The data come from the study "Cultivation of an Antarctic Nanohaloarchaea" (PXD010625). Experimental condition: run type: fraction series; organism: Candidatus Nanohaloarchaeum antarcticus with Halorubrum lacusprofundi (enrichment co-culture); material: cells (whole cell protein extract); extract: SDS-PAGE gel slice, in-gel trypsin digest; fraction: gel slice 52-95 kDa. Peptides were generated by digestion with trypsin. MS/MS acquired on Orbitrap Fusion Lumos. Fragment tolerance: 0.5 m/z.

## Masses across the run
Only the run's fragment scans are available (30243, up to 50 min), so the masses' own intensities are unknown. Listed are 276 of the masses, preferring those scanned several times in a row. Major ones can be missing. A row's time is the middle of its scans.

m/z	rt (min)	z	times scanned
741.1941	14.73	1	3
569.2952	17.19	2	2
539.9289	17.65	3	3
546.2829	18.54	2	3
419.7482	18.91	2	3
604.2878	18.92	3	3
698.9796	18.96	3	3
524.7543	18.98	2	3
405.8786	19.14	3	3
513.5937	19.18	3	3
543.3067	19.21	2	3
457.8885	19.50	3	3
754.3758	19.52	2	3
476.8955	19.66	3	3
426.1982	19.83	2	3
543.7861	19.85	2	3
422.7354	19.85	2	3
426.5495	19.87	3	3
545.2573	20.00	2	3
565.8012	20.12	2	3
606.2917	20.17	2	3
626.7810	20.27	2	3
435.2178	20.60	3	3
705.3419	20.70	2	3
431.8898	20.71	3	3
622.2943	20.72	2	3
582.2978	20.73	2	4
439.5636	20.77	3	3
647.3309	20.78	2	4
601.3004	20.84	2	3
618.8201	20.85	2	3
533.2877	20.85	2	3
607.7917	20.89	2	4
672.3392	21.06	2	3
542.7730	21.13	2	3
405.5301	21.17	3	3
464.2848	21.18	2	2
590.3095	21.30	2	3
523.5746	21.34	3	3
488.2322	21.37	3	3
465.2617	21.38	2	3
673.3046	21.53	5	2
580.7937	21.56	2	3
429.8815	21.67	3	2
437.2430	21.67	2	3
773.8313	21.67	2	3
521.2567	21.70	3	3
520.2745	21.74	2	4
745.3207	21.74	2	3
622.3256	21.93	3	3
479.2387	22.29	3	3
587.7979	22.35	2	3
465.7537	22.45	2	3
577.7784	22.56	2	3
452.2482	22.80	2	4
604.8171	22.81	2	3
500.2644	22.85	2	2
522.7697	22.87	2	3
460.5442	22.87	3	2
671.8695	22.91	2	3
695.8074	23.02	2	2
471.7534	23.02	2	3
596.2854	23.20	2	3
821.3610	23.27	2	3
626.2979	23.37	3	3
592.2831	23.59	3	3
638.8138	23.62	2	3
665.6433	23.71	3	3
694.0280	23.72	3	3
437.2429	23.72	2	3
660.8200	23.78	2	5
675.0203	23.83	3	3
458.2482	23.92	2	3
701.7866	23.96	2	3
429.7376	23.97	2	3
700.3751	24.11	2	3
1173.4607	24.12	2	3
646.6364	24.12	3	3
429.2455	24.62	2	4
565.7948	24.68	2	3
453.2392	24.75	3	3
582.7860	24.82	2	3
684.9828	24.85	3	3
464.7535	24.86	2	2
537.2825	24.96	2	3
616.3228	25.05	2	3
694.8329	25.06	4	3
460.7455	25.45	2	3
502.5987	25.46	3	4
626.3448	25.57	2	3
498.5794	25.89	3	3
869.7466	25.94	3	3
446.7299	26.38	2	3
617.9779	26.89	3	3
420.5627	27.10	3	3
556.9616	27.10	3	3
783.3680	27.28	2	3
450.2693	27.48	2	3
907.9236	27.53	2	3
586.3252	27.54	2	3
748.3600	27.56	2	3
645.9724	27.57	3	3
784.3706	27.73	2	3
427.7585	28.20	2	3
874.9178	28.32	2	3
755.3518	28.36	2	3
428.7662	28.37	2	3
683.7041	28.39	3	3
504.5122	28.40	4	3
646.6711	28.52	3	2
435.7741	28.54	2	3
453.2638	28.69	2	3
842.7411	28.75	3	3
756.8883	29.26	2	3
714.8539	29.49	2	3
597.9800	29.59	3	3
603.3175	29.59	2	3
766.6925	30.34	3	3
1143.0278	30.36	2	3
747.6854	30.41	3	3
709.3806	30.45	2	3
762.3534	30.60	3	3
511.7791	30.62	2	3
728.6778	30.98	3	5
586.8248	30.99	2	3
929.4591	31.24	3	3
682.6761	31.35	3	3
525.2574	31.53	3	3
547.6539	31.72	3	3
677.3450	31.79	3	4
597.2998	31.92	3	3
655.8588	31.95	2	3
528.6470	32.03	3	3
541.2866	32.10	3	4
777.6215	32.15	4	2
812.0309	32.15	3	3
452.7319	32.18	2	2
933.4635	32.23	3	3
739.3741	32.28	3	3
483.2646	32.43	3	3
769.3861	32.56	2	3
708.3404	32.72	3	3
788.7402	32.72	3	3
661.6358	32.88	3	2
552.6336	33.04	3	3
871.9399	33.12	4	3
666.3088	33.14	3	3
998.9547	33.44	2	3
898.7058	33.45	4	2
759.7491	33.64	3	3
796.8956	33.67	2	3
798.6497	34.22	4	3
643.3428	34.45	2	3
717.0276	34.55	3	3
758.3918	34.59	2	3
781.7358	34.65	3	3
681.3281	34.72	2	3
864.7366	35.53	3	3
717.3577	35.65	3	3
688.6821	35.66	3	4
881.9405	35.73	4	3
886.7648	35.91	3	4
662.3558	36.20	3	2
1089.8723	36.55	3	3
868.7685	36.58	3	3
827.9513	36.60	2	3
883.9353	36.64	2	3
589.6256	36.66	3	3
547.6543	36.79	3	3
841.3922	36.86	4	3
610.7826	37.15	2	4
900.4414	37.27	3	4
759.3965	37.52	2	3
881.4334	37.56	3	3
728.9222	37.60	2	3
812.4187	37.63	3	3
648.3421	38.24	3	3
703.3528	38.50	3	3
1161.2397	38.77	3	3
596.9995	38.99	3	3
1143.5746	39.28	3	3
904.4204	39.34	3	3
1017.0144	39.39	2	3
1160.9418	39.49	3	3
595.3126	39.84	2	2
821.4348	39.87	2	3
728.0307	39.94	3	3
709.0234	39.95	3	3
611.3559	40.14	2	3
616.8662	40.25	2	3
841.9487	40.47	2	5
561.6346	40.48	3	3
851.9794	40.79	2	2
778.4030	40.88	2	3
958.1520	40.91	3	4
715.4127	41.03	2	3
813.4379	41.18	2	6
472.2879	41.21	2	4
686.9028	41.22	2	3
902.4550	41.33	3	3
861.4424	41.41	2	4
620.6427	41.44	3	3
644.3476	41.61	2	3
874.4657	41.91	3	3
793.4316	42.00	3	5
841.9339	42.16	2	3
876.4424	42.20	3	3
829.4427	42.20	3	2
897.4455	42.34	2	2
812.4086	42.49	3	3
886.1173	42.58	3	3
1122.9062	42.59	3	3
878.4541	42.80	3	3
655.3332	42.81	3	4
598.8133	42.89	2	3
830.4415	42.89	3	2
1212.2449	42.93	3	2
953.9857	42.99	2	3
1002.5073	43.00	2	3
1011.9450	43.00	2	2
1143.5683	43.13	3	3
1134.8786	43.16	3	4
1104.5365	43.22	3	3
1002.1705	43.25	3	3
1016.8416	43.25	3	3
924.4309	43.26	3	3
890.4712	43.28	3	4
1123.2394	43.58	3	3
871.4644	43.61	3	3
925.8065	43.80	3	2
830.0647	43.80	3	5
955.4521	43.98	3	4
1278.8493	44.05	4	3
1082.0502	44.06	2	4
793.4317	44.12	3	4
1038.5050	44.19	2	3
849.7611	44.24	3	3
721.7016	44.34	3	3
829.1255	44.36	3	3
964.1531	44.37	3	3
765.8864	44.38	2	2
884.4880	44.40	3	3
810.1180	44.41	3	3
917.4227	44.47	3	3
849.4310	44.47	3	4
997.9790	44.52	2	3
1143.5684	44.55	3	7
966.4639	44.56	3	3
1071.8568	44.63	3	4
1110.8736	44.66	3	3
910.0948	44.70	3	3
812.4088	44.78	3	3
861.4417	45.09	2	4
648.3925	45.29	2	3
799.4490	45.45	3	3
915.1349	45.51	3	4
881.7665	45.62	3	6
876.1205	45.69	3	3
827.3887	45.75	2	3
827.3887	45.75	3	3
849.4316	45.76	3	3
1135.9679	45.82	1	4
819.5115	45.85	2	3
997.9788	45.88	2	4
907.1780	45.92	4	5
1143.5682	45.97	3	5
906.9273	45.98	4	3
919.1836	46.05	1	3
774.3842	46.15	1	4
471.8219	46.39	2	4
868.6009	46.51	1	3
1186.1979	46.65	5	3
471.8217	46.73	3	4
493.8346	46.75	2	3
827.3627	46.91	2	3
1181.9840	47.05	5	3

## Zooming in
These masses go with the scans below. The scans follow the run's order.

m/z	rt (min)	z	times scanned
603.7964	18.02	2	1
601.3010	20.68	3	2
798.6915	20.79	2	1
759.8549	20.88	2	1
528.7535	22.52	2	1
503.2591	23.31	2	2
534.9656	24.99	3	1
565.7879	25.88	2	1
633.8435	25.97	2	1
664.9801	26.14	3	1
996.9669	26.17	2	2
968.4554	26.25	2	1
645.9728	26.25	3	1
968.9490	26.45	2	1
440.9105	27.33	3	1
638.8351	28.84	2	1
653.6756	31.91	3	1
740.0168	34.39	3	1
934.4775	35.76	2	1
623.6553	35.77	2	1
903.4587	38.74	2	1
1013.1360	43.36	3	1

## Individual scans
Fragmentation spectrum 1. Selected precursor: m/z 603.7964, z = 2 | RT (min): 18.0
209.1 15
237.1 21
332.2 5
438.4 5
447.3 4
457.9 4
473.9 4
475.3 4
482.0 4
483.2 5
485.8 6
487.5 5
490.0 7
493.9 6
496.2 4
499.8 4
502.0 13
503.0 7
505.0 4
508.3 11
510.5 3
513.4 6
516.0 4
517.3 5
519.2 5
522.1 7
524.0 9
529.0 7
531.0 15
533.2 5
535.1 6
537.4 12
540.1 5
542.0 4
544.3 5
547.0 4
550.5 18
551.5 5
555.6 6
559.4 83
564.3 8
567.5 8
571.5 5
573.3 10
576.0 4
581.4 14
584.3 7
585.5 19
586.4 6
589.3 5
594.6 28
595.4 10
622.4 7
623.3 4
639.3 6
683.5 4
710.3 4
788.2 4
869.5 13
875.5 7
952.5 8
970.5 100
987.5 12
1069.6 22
Identified fragments: 332.2: y4; 447.3: y5 +D; 584.3: y6 +H; 683.5: y7 +V; 869.5: y9 +GE; 970.5: y10 +T; 485.8: y10++; 1069.6: y11 +V; 237.1: b2 +HV; 875.5: b8; 531.0: b11++ +AGG; 952.5: y10-H2O; 209.1: a2; 496.2: a5; 594.6: parent-H2O++
Best candidate: HVTGEVHDAGGK (very strong)

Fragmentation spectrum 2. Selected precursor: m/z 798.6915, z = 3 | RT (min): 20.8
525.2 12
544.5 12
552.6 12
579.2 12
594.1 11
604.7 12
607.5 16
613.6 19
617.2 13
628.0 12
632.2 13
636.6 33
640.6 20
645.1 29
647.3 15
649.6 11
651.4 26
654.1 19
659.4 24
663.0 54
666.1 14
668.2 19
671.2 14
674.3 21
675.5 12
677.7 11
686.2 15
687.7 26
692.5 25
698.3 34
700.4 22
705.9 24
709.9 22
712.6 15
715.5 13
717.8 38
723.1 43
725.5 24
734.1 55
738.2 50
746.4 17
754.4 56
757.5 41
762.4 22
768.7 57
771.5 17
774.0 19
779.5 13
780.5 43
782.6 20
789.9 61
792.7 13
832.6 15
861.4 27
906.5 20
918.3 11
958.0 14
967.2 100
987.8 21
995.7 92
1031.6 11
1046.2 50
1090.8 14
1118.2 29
Identified fragments: 654.1: y13++; 717.8: y15++ +GA; 768.7: y16++ +T; 861.4: y18++ +GE; 918.3: y19++ +N; 967.2: y20++ +P; 995.7: y21++ +G; 1046.2: y22++ +T; 1118.2: y24++ +GS; 544.5: b13++; 723.1: b17++
Best candidate: SAGSTGPNGETGAGAETGTGDETGRR as its M+1 isotope (strong)

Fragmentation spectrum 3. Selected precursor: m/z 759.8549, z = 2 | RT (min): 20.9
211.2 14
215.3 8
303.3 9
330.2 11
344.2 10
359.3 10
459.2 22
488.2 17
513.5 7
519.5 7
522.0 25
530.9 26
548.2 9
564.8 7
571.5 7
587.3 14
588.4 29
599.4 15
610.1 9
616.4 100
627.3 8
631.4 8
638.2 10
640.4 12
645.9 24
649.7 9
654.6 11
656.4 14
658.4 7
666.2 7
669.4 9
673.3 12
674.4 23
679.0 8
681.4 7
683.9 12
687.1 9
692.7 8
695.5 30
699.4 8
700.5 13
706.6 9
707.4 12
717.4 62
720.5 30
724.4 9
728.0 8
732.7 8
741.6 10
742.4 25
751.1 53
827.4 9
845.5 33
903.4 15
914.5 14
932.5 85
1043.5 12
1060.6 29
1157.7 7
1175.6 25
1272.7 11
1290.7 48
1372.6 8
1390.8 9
Identified fragments: 303.3: y2 +RK; 519.5: y4 +SE; 616.4: y5 +P; 717.4: y6 +T; 359.3: y6++; 845.5: y7 +Q; 932.5: y8 +S; 1060.6: y9 +Q; 530.9: y9++; 1175.6: y10 +D; 588.4: y10++; 1290.7: y11 +D; 645.9: y11++; 695.5: y12++ +V; 344.2: b3 +[Acetyl]-SVD; 459.2: b4 +D; 587.3: b5 +Q; 674.4: b6 +S; 903.4: b8 +QT; 1372.6: b12; 599.4: y5-NH3; 699.4: y6-H2O; 700.5: y6-NH3; 914.5: y8-H2O; 1157.7: y10-H2O; 1272.7: y11-H2O; 211.2: b2-H2O; 751.1: parent-H2O++
Best candidate: [Acetyl]-SVDDQSQTPSERK (very strong)

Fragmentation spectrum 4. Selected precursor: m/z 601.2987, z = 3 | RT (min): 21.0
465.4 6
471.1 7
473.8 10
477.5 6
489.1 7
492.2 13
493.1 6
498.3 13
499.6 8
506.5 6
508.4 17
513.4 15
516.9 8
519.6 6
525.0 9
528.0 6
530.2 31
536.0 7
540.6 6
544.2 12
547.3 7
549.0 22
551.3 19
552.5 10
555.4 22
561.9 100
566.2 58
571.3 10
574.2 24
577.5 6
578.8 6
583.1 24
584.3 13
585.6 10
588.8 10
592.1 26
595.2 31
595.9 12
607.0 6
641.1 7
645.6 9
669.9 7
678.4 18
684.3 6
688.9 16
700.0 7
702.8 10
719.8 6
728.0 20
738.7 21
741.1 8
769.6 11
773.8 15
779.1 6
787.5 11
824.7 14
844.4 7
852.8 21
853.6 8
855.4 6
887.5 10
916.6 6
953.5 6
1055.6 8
Identified fragments: none made
Best candidate: not identified

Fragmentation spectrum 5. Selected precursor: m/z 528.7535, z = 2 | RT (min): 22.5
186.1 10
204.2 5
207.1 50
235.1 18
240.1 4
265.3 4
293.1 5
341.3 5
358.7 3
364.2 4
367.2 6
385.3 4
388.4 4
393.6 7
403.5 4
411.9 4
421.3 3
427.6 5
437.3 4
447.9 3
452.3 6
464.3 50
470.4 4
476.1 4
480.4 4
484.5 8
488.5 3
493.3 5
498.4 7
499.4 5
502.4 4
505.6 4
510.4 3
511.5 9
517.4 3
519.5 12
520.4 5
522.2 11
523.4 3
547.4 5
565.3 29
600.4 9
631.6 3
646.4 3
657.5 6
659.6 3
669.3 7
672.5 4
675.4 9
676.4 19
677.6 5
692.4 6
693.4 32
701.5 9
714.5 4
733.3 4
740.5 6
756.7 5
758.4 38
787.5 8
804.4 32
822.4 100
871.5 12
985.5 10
Identified fragments: 204.2: y2 +GK; 367.2: y3 +Y; 464.3: y4 +P; 565.3: y5 +T; 693.4: y6 +Q; 822.4: y7 +E; 985.5: y8 +Y; 235.1: b2 +AY; 364.2: b3 +E; 186.1: y2-H2O; 547.4: y5-H2O; 675.4: y6-H2O; 676.4: y6-NH3; 207.1: a2; 519.5: parent-H2O++
Best candidate: AYEQTPYGK (very strong)

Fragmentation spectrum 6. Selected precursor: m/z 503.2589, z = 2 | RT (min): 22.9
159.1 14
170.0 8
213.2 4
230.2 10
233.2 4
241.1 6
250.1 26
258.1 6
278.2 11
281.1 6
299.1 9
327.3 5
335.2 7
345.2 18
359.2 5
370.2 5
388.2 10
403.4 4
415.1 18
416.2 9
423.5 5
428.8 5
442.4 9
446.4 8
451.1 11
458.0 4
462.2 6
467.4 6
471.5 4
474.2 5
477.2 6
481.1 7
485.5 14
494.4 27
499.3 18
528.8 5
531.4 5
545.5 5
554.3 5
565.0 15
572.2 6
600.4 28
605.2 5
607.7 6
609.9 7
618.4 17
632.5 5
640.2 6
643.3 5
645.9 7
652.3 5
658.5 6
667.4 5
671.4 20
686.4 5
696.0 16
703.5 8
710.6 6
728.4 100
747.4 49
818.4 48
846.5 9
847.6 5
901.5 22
Identified fragments: 345.2: y3 +VAR; 442.4: y4 +P; 499.3: y5 +G; 600.4: y6 +T; 671.4: y7 +A; 728.4: y8 +G; 446.4: y9++ +Y; 278.2: b2 +NY; 335.2: b3 +G; 388.2: b4-H2O; 643.3: b7-H2O; 250.1: a2; 494.4: parent-H2O++
Best candidate: NYGATGPVAR (very strong)

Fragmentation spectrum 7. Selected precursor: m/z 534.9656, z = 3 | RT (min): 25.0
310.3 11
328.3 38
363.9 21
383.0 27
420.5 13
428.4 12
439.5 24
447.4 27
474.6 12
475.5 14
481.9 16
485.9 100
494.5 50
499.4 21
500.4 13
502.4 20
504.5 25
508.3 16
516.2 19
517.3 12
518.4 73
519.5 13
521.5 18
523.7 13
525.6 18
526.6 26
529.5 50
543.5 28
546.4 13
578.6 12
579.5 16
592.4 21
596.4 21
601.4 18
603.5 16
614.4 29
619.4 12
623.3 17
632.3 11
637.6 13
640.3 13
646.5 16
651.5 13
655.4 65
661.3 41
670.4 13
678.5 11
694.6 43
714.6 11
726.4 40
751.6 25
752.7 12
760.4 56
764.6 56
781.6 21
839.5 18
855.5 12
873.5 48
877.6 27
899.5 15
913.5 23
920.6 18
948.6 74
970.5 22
Identified fragments: 447.4: y4; 518.4: y5 +A; 655.4: y6 +H; 328.3: y6++; 726.4: y7 +A; 839.5: y8 +L; 420.5: y8++; 504.5: y10++ +PA; 603.5: y12++ +PT; 596.4: b6; 764.6: b8 +PA; 383.0: b8++; 877.6: b9 +L; 439.5: b9++; 948.6: b10 +A; 543.5: b11++ +H; 519.5: y5 isotope
Best candidate: AGRLPTPALAHASQGR (very strong)

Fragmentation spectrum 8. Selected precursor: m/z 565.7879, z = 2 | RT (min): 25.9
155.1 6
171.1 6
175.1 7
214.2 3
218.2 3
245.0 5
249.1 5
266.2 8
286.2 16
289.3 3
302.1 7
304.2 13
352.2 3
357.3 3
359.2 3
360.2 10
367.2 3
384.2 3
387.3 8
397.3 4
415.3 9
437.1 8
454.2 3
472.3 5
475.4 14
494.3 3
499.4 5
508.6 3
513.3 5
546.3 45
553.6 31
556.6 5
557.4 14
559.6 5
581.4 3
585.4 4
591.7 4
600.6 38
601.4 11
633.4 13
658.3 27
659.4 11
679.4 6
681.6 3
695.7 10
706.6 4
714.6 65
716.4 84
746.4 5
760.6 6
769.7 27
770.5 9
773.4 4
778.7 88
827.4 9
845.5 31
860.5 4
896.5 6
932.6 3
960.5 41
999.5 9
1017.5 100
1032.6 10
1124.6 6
Identified fragments: 218.2: y2 +AK; 289.3: y3 +A; 360.2: y4 +A; 475.4: y5 +D; 546.3: y6 +A; 716.4: y8 +GL; 845.5: y9 +E; 960.5: y10 +D; 1017.5: y11 +G; 171.1: b2 +LG; 286.2: b3 +D; 415.3: b4 +E; 472.3: b5 +G; 585.4: b6 +L; 827.4: y9-H2O; 999.5: y11-H2O; 397.3: b4-H2O; 454.2: b5-H2O; 387.3: a4
Best candidate: LGDEGLADAAAK (very strong)

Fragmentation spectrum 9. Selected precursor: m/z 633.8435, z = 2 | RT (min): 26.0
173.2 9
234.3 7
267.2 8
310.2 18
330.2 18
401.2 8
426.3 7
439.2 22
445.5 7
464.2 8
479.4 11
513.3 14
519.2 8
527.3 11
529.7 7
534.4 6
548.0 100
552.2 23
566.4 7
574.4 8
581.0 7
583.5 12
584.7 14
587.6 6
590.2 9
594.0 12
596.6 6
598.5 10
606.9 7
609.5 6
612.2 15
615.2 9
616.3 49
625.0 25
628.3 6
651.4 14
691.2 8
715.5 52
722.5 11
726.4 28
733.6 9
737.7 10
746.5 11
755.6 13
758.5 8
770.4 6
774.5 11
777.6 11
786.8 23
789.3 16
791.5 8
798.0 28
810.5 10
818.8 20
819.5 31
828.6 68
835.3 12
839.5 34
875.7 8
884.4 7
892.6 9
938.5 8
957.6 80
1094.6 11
Identified fragments: 828.6: y8; 957.6: y9 +E; 479.4: y9++; 1094.6: y10 +H; 548.0: y10++; 583.5: y11++ +A; 173.2: b2 +TA; 310.2: b3 +H; 439.2: b4 +E; 892.6: b9; 810.5: y8-H2O; 609.5: a6; 625.0: parent-H2O++
Best candidate: TAHEVVALAAER (moderate)

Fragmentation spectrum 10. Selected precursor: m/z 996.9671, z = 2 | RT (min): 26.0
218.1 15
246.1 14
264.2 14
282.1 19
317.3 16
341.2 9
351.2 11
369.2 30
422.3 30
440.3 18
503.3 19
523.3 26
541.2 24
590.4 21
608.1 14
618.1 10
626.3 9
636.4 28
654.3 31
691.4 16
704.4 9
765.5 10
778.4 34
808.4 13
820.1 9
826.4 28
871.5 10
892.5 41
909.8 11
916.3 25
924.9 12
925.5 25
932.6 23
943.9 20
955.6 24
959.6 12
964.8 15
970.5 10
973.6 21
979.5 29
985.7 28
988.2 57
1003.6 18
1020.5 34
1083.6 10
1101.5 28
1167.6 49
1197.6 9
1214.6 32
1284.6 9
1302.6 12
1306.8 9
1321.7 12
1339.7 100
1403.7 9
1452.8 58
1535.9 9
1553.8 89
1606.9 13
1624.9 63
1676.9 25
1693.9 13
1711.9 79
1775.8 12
Identified fragments: 218.1: y2 +AK; 317.3: y3 +V; 503.3: y5 +GE; 590.4: y6 +S; 691.4: y7 +T; 778.4: y8 +S; 892.5: y9 +N; 1020.5: y10 +Q; 1167.6: y11 +F; 1339.7: y12 +D[Carbamidomethyl]; 1452.8: y13 +L; 1553.8: y14 +T; 1624.9: y15 +A; 1711.9: y16 +S; 924.9: y17++ +H; 282.1: b3 +GSH; 369.2: b4 +S; 440.3: b5 +A; 541.2: b6 +T; 654.3: b7 +L; 826.4: b8 +D[Carbamidomethyl]; 973.6: b9 +F; 1101.5: b10 +Q; 1302.6: b12 +NS; 1403.7: b13 +T; 1676.9: b16 +SGE; 1775.8: b17 +V; 1003.6: y10-NH3; 1321.7: y12-H2O; 1535.9: y14-H2O; 1606.9: y15-H2O; 1693.9: y16-H2O; 959.6: y18-H2O++; 264.2: b3-H2O; 351.2: b4-H2O; 422.3: b5-H2O; 523.3: b6-H2O; 636.4: b7-H2O; 808.4: b8-H2O; 955.6: b9-H2O; 1083.6: b10-H2O; 1197.6: b11-H2O; 1284.6: b12-H2O; 341.2: a4; 626.3: a7; 988.2: parent-H2O++
Best candidate: GSHSATLD[Carbamidomethyl]FQNSTSGEVAK (strong)

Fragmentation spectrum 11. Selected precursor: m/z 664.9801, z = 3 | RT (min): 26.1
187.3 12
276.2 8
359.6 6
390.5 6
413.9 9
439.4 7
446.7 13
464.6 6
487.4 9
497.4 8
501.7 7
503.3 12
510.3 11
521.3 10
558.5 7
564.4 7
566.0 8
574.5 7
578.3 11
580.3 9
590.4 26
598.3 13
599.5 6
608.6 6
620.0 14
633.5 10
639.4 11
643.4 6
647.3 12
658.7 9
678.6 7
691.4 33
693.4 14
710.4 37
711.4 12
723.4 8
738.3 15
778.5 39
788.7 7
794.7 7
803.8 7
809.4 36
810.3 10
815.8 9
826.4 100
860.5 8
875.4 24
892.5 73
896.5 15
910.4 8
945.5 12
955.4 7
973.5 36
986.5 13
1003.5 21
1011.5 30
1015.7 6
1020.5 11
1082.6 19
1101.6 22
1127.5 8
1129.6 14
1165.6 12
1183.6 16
Same neutral mass as scan 10, at another charge and at about the same time. A modification may sit on another residue here, which would move the fragments between the two sites. The peaks in common include that scan's b9, b10, y5, y6, y7, y8, y9 and y10.
Identified fragments: 503.3: y5; 590.4: y6 +S; 691.4: y7 +T; 778.5: y8 +S; 892.5: y9 +N; 446.7: y9++; 1020.5: y10 +Q; 896.5: y17++; 497.4: b5; 598.3: b6 +T; 826.4: b8 +LD; 413.9: b8++; 973.5: b9 +F; 487.4: b9++; 1101.6: b10 +Q; 608.6: b11++ +N; 875.4: y9-NH3; 1003.5: y10-NH3; 580.3: b6-H2O; 955.4: b9-H2O; 693.4: b7-H2O or b13-H2O++
Best candidate: [Carbamidomethyl]-GSHSATLDFQNSTSGEVAK (weak); or GSH[Carbamidomethyl]SATLDFQNSTSGEVAK (very weak)
Too few site-determining ions to place the modification firmly.

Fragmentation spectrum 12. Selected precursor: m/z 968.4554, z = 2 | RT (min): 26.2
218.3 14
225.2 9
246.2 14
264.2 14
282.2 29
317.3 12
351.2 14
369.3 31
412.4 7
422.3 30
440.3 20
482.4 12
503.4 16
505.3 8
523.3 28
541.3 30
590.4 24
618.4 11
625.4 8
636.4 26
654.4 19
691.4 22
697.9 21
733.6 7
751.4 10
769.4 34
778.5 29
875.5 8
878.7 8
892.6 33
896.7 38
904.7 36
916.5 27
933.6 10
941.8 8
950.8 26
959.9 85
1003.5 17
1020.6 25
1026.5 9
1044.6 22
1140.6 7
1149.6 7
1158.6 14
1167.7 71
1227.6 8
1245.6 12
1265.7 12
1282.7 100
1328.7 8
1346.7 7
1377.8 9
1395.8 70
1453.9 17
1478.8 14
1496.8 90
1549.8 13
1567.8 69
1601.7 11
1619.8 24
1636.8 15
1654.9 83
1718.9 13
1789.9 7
Against scan 10, this peptide measures about 57.02 Da lighter. Shared peaks include scan 10's y3, y5, y6, y7, y8, y9, y10 and y11. Moved by the same mass: that scan's b8 to 769.4, b9 to 916.5, b10 to 1044.6, b12 to 1245.6, b13 to 1346.7.
Identified fragments: 218.3: y2 +AK; 317.3: y3 +V; 503.4: y5 +GE; 590.4: y6 +S; 691.4: y7 +T; 778.5: y8 +S; 892.6: y9 +N; 1020.6: y10 +Q; 1167.7: y11 +F; 1282.7: y12 +D; 1395.8: y13 +L; 1496.8: y14 +T; 1567.8: y15 +A; 1654.9: y16 +S; 896.7: y17++ +H; 282.2: b3 +GSH; 369.3: b4 +S; 440.3: b5 +A; 541.3: b6 +T; 654.4: b7 +L; 769.4: b8 +D; 916.5: b9 +F; 1044.6: b10 +Q; 1158.6: b11 +N; 1245.6: b12 +S; 1346.7: b13 +T; 1619.8: b16 +SGE; 1718.9: b17 +V; 1789.9: b18 +A; 875.5: y9-NH3; 1003.5: y10-NH3; 1149.6: y11-H2O; 1265.7: y12-NH3; 1377.8: y13-H2O; 1478.8: y14-H2O; 1549.8: y15-H2O; 1636.8: y16-H2O; 264.2: b3-H2O; 351.2: b4-H2O; 422.3: b5-H2O; 523.3: b6-H2O; 636.4: b7-H2O; 751.4: b8-H2O; 1026.5: b10-H2O; 1140.6: b11-H2O; 1227.6: b12-H2O; 1328.7: b13-H2O; 1601.7: b16-H2O; 412.4: a5; 959.9: parent-H2O++
Best candidate: GSHSATLDFQNSTSGEVAK (very strong)

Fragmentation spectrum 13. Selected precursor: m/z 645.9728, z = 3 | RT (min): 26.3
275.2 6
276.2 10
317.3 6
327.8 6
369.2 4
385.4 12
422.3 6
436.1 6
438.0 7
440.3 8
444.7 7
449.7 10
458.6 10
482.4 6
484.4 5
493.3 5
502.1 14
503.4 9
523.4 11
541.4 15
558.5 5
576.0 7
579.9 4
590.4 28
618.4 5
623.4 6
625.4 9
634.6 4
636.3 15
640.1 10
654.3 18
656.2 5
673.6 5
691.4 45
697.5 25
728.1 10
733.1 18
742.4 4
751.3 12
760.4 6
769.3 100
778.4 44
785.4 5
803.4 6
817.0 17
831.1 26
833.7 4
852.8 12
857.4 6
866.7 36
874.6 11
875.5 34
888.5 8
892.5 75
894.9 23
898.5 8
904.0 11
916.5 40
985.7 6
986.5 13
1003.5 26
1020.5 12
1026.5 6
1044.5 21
Same neutral mass as scan 12, at another charge and at about the same time. Shared peaks include that scan's b10, y3, y5, y6, y7, y8, y9 and y10.
Identified fragments: 317.3: y3 +VAK; 503.4: y5 +GE; 590.4: y6 +S; 691.4: y7 +T; 778.4: y8 +S; 892.5: y9 +N; 1020.5: y10 +Q; 369.2: b4; 440.3: b5 +A; 541.4: b6 +T; 654.3: b7 +L; 327.8: b7++; 769.3: b8 +D; 385.4: b8++; 916.5: b9 +F; 458.6: b9++; 1044.5: b10 +Q; 579.9: b11++ +N; 623.4: b12++ +S; 760.4: y8-H2O; 875.5: y9-NH3; 1003.5: y10-NH3; 422.3: b5-H2O; 636.3: b7-H2O; 751.3: b8-H2O; 898.5: b9-H2O; 1026.5: b10-H2O; 640.1: parent-H2O+++
Best candidate: GSHSATLDFQNSTSGEVAK (very strong)

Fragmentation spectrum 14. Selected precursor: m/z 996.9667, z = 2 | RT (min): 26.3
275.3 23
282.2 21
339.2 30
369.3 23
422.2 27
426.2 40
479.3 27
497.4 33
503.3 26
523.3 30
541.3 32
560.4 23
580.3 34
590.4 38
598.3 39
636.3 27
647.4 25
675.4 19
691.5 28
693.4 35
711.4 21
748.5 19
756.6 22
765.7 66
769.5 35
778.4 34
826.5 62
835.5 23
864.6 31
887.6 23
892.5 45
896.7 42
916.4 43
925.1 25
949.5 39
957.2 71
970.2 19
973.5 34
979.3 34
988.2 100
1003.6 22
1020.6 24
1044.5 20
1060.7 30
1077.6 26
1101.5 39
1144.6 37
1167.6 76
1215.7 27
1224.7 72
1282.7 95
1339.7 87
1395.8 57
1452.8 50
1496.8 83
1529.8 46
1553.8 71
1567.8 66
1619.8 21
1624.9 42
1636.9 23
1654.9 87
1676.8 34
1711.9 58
The same precursor as scan 10 and at about the same time. A modification may sit on another residue here, which would move the fragments between the two sites. Shared peaks include that scan's b16, y5, y6, y7, y8, y9, y10 and y11.
Identified fragments: 503.3: y5; 590.4: y6 +S; 691.5: y7 +T; 778.4: y8 +S; 892.5: y9 +N; 1020.6: y10 +Q; 1167.6: y11 +F; 1282.7: y12 +D; 1395.8: y13 +L; 1496.8: y14 +T; 1567.8: y15 +A; 1654.9: y16 +S; 896.7: y17++ +H; 339.2: b3 +[Carbamidomethyl]-GSH; 426.2: b4 +S; 497.4: b5 +A; 598.3: b6 +T; 711.4: b7 +L; 826.5: b8 +D; 973.5: b9 +F; 1101.5: b10 +Q; 1215.7: b11 +N; 1676.8: b16; 1003.6: y10-NH3; 1636.9: y16-H2O; 887.6: y17-H2O++; 479.3: b5-H2O; 580.3: b6-H2O; 693.4: b7-H2O; 988.2: parent-H2O++
Best candidate: [Carbamidomethyl]-GSHSATLDFQNSTSGEVAK (weak); or GSH[Carbamidomethyl]SATLDFQNSTSGEVAK (very weak)
Too few site-determining ions to place the modification firmly.

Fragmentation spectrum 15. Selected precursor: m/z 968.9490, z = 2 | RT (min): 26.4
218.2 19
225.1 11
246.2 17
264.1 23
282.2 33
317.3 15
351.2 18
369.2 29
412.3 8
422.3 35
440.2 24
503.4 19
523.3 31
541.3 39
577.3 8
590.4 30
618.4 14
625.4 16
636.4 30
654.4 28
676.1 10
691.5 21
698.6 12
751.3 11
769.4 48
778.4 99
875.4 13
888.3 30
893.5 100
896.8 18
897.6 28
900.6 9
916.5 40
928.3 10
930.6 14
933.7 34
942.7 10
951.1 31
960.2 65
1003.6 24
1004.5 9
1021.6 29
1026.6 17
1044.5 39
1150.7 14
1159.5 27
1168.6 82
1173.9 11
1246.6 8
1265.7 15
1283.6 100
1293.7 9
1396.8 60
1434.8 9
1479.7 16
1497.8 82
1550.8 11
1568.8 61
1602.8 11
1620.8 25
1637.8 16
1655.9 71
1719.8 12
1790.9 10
Relative to scan 13, the neutral mass is about 0.99 Da heavier. Recurring here: scan 13's b8, b9, b10, y3, y5, y6, y7 and y8.
Identified fragments: 218.2: y2 +AK; 317.3: y3 +V; 503.4: y5 +GE; 590.4: y6 +S; 691.5: y7 +T; 778.4: y8 +S; 893.5: y9 +N[Deamidated]; 1021.6: y10 +Q; 1168.6: y11 +F; 1283.6: y12 +D; 1396.8: y13 +L; 1497.8: y14 +T; 1568.8: y15 +A; 1655.9: y16 +S; 282.2: b3 +GSH; 369.2: b4 +S; 440.2: b5 +A; 541.3: b6 +T; 654.4: b7 +L; 769.4: b8 +D; 916.5: b9 +F; 1044.5: b10 +Q; 1159.5: b11 +N[Deamidated]; 1246.6: b12 +S; 1434.8: b14 +TS; 1620.8: b16 +GE; 1719.8: b17 +V; 1790.9: b18 +A; 875.4: y9-H2O; 1003.6: y10-H2O; 1150.7: y11-H2O; 1479.7: y14-H2O; 1550.8: y15-H2O; 1637.8: y16-H2O; 264.1: b3-H2O; 351.2: b4-H2O; 422.3: b5-H2O; 523.3: b6-H2O; 636.4: b7-H2O; 751.3: b8-H2O; 412.3: a5; 960.2: parent-H2O++
Best candidate: GSHSATLDFQN[Deamidated]STSGEVAK (very strong)

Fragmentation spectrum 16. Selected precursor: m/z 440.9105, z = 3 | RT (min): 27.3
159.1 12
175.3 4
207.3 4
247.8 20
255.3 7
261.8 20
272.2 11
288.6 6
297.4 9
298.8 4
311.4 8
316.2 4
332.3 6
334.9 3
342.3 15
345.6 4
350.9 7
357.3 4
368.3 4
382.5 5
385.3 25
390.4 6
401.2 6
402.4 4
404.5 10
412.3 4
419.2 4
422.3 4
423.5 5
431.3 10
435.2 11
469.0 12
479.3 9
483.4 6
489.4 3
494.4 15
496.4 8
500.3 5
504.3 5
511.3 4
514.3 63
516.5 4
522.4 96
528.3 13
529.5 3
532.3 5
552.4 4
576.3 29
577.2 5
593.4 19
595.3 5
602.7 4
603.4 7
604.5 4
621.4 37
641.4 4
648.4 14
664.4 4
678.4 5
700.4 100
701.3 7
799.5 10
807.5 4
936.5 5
Identified fragments: 175.3: y1 +R; 272.2: y2 +P; 385.3: y3 +I; 514.3: y4 +E; 700.4: y5 +W; 799.5: y6 +V; 522.4: b4; 261.8: b4++; 621.4: b5 +V; 311.4: b5++; 807.5: b6 +W; 404.5: b6++; 496.4: y4-H2O; 504.3: b4-H2O; 603.4: b5-H2O; 357.3: a3; 494.4: a4; 469.0: y7++ or b7++; 435.2: parent-H2O+++; 159.1: imm. W; 604.5: b5-H2O isotope; 701.3: y5 isotope
Best candidate: VREHVWEIPR (very strong)

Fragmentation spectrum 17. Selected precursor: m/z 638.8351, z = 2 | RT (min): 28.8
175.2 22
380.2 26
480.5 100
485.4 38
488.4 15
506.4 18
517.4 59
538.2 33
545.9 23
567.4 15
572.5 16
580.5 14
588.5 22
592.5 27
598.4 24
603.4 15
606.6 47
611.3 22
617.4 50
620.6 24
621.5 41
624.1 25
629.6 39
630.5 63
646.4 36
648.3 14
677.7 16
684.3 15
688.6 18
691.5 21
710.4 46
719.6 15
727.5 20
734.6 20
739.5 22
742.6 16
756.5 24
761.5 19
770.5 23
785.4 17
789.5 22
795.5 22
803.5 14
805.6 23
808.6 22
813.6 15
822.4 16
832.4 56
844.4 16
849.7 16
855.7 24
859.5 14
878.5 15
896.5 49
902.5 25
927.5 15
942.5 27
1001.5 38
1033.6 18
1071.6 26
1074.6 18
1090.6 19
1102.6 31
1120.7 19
Identified fragments: none made
Best candidate: no reliable match

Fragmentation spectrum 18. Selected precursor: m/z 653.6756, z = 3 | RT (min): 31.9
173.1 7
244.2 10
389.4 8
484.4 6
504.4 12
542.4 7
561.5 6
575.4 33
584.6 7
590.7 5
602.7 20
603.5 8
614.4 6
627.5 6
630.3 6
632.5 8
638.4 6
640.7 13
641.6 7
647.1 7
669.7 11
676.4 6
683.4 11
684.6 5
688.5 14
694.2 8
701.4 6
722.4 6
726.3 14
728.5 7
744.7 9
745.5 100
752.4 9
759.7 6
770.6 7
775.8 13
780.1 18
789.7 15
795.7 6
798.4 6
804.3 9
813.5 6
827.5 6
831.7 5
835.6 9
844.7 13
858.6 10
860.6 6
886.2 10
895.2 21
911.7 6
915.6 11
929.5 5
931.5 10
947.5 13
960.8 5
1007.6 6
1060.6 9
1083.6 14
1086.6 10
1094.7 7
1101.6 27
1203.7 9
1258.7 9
Identified fragments: 389.4: y3 +LTR; 504.4: y4 +D; 575.4: y5 +A; 688.5: y6 +L; 745.5: y7 +G; 858.6: y8 +I; 915.6: y9 +G; 1258.7: y13; 694.2: y14++ +K; 744.7: y15++ +T; 780.1: y16++ +A; 844.7: y17++ +E; 895.2: y18++ +T; 701.4: b7; 929.5: b10 +GNG; 1101.6: b12 +N[Deamidated]G; 835.6: y17-H2O++; 886.2: y18-H2O++; 683.4: b7-H2O; 1083.6: b12-H2O; 542.4: b12-H2O++; 627.5: b14-H2O++; 244.2: a3; 684.6: b7-H2O isotope
Best candidate: GLTEATKGNGN[Deamidated]GIGLADLTR (moderate); or GLTEATKGN[Deamidated]GNGIGLADLTR (very weak)
Too few site-determining ions to place the modification firmly.

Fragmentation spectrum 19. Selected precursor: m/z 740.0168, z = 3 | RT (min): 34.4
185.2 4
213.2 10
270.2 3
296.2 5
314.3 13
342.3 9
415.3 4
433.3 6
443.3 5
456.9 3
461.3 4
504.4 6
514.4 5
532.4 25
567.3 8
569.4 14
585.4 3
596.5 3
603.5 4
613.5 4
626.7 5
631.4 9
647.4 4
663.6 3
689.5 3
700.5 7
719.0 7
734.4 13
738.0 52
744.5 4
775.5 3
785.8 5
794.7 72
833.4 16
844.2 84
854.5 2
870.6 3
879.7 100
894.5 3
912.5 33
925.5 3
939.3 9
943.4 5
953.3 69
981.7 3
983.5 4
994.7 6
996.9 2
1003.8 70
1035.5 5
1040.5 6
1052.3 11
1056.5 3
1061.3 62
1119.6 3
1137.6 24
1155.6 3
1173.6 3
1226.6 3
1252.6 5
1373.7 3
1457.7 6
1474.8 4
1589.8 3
Identified fragments: 532.4: y6; 647.4: y7 +D; 833.4: y9 +GE; 1035.5: y11 +SD; 596.5: y12++ +R; 689.5: y13++ +W; 1474.8: y14 +P; 738.0: y14++; 794.7: y15++ +L; 879.7: y17++ +AV; 953.3: y18++ +F; 1003.8: y19++ +T; 1061.3: y20++ +D; 213.2: b2 +PD; 314.3: b3 +T; 461.3: b4 +F; 631.4: b6 +AV; 744.5: b7 +L; 1173.6: y12-H2O; 1457.7: y14-NH3; 870.6: y17-H2O++; 1052.3: y20-H2O++; 296.2: b3-H2O; 443.3: b4-H2O; 185.2: a2; 433.3: a4; 844.2: y16++ or b15++; 734.4: parent-H2O+++
Best candidate: PDTFAVLPWRSDGEDGSAAAR (strong)

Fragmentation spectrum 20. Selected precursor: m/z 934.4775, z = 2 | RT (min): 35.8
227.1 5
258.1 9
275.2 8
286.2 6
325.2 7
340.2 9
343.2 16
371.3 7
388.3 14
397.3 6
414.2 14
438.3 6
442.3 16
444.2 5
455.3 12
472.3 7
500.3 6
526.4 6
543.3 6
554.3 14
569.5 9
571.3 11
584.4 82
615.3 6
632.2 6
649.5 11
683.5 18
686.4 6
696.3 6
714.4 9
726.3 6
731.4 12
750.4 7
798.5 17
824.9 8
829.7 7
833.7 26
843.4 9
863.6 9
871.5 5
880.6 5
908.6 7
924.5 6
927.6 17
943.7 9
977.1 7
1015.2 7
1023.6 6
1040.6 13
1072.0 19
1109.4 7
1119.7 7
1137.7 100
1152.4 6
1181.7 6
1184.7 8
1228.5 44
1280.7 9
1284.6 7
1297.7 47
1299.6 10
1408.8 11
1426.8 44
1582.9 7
Identified fragments: 275.2: y2 +QK; 388.3: y3 +I; 584.4: y5 +PV; 683.5: y6 +V; 798.5: y7 +D; 927.6: y8 +E; 1040.6: y9 +L; 1137.7: y10 +P; 569.5: y10++; 1297.7: y11 +C[Carbamidomethyl]; 649.5: y11++; 1426.8: y12 +E; 1582.9: y14 +GV; 286.2: b3 +GDL; 343.2: b4 +G; 442.3: b5 +V; 571.3: b6 +E; 731.4: b7 +C[Carbamidomethyl]; 1284.6: b12; 371.3: y3-NH3; 455.3: y8-H2O++; 1023.6: y9-NH3; 1119.7: y10-H2O; 1280.7: y11-NH3; 1408.8: y12-H2O; 325.2: b4-H2O; 554.3: b6-NH3; 924.5: b9-NH3; 414.2: a5; 543.3: a6; 258.1: a3 or y2-NH3
Best candidate: GDLGVEC[Carbamidomethyl]PLEDVPVIQK (very strong)

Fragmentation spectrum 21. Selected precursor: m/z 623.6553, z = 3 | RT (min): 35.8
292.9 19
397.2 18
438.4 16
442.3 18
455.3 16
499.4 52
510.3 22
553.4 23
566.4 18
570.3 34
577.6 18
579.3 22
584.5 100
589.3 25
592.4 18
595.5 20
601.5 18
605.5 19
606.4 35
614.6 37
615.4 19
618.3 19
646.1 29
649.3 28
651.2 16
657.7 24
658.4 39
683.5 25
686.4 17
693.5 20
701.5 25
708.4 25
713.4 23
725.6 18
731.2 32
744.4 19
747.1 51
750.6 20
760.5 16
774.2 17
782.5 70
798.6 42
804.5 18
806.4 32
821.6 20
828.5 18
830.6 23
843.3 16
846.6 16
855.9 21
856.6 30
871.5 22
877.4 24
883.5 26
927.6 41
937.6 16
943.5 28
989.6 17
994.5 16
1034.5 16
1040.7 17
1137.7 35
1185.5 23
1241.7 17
Identified fragments: 584.5: y5; 292.9: y5++; 683.5: y6 +V; 798.6: y7 +D; 927.6: y8 +E; 1040.7: y9 +L; 1137.7: y10 +P; 649.3: y11++ +C[Carbamidomethyl]; 442.3: b5; 731.2: b7 +EC[Carbamidomethyl]; 828.5: b8 +P; 1185.5: b11 +LED; 566.4: y5-H2O
Best candidate: GDLGVEC[Carbamidomethyl]PLEDVPVIQK as its M+1 isotope (very strong)

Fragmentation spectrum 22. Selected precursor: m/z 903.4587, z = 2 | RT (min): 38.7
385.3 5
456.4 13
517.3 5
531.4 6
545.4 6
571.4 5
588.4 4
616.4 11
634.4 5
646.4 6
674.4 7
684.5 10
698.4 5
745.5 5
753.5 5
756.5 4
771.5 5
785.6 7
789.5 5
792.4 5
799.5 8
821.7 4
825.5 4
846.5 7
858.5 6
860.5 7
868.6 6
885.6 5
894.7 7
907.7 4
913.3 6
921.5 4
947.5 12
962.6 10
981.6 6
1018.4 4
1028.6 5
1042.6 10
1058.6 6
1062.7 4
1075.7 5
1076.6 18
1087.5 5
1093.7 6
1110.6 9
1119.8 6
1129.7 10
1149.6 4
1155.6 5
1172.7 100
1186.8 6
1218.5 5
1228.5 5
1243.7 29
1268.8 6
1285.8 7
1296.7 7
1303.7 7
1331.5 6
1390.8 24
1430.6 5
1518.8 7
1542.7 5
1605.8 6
Identified fragments: 385.3: y3 +PLR; 456.4: y4 +A; 571.4: y5 +D; 684.5: y6 +L; 799.5: y7 +D; 962.6: y8 +Y; 1075.7: y9 +L; 1172.7: y10 +P; 1243.7: y11 +A; 1390.8: y12 +F; 634.4: b7; 1518.8: b15; 1058.6: y9-NH3; 1155.6: y10-NH3; 545.4: b6-H2O; 616.4: b7-H2O
Best candidate: AGTGEFAPLYDLDAPLR (very strong)

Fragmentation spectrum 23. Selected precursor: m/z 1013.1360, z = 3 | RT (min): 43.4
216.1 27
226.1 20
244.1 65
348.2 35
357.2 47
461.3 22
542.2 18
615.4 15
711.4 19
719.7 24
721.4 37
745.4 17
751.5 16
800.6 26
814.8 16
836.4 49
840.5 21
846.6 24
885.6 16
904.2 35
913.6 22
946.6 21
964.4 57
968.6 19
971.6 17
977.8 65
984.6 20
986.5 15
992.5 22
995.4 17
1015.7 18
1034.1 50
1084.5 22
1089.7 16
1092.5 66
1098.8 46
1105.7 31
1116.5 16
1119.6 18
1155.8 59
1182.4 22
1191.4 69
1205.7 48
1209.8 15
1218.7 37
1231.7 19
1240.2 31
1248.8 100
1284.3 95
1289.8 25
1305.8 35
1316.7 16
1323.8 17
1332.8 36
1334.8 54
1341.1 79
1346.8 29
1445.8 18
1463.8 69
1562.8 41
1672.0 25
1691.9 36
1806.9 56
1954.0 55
Identified fragments: 348.2: y4; 461.3: y5 +L; 721.4: y7 +ME; 836.4: y8 +D; 964.4: y9 +Q; 1092.5: y10 +K; 1205.7: y11 +L; 1334.8: y12 +E; 1463.8: y13 +E; 1562.8: y14 +V; 1691.9: y15 +E; 846.6: y15++; 1806.9: y16 +D; 904.2: y16++; 1954.0: y17 +F; 977.8: y17++; 1034.1: y18++ +L; 1098.8: y19++ +E; 1155.8: y20++ +N; 1191.4: y21++ +A; 1248.8: y22++ +D; 1284.3: y23++ +A; 1341.1: y24++ +N; 244.1: b2 +NE; 357.2: b3 +L; 542.2: b5 +NA; 971.6: b9; 1084.5: b10 +L; 1231.7: b11 +F; 946.6: y9-H2O; 1316.7: y12-H2O; 968.6: y17-H2O++; 1089.7: y19-H2O++; 226.1: b2-H2O; 711.4: b7-NH3; 216.1: a2
Best candidate: NELNADANELFDEVEELKQDMELGSGK (very strong)

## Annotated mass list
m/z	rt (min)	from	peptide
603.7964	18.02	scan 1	HVTGEVHDAGGK
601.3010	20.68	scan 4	unknown
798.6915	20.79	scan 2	SAGSTGPNGETGAGAETGTGDETGRR as its M+1 isotope
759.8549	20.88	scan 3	[Acetyl]-SVDDQSQTPSERK
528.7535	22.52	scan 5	AYEQTPYGK
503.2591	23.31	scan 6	NYGATGPVAR
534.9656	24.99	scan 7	AGRLPTPALAHASQGR
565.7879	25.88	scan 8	LGDEGLADAAAK
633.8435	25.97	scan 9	TAHEVVALAAER (uncertain)
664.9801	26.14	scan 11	[Carbamidomethyl]-GSHSATLDFQNSTSGEVAK (uncertain)
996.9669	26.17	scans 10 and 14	GSHSATLD[Carbamidomethyl]FQNSTSGEVAK
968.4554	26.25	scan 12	GSHSATLDFQNSTSGEVAK
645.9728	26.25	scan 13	GSHSATLDFQNSTSGEVAK
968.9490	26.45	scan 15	GSHSATLDFQN[Deamidated]STSGEVAK
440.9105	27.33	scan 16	VREHVWEIPR
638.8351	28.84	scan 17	unknown
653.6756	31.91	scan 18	GLTEATKGNGN[Deamidated]GIGLADLTR (site uncertain)
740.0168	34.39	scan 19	PDTFAVLPWRSDGEDGSAAAR
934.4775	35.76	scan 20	GDLGVEC[Carbamidomethyl]PLEDVPVIQK
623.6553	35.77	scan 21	GDLGVEC[Carbamidomethyl]PLEDVPVIQK as its M+1 isotope
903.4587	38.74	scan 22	AGTGEFAPLYDLDAPLR
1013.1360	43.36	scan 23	NELNADANELFDEVEELKQDMELGSGK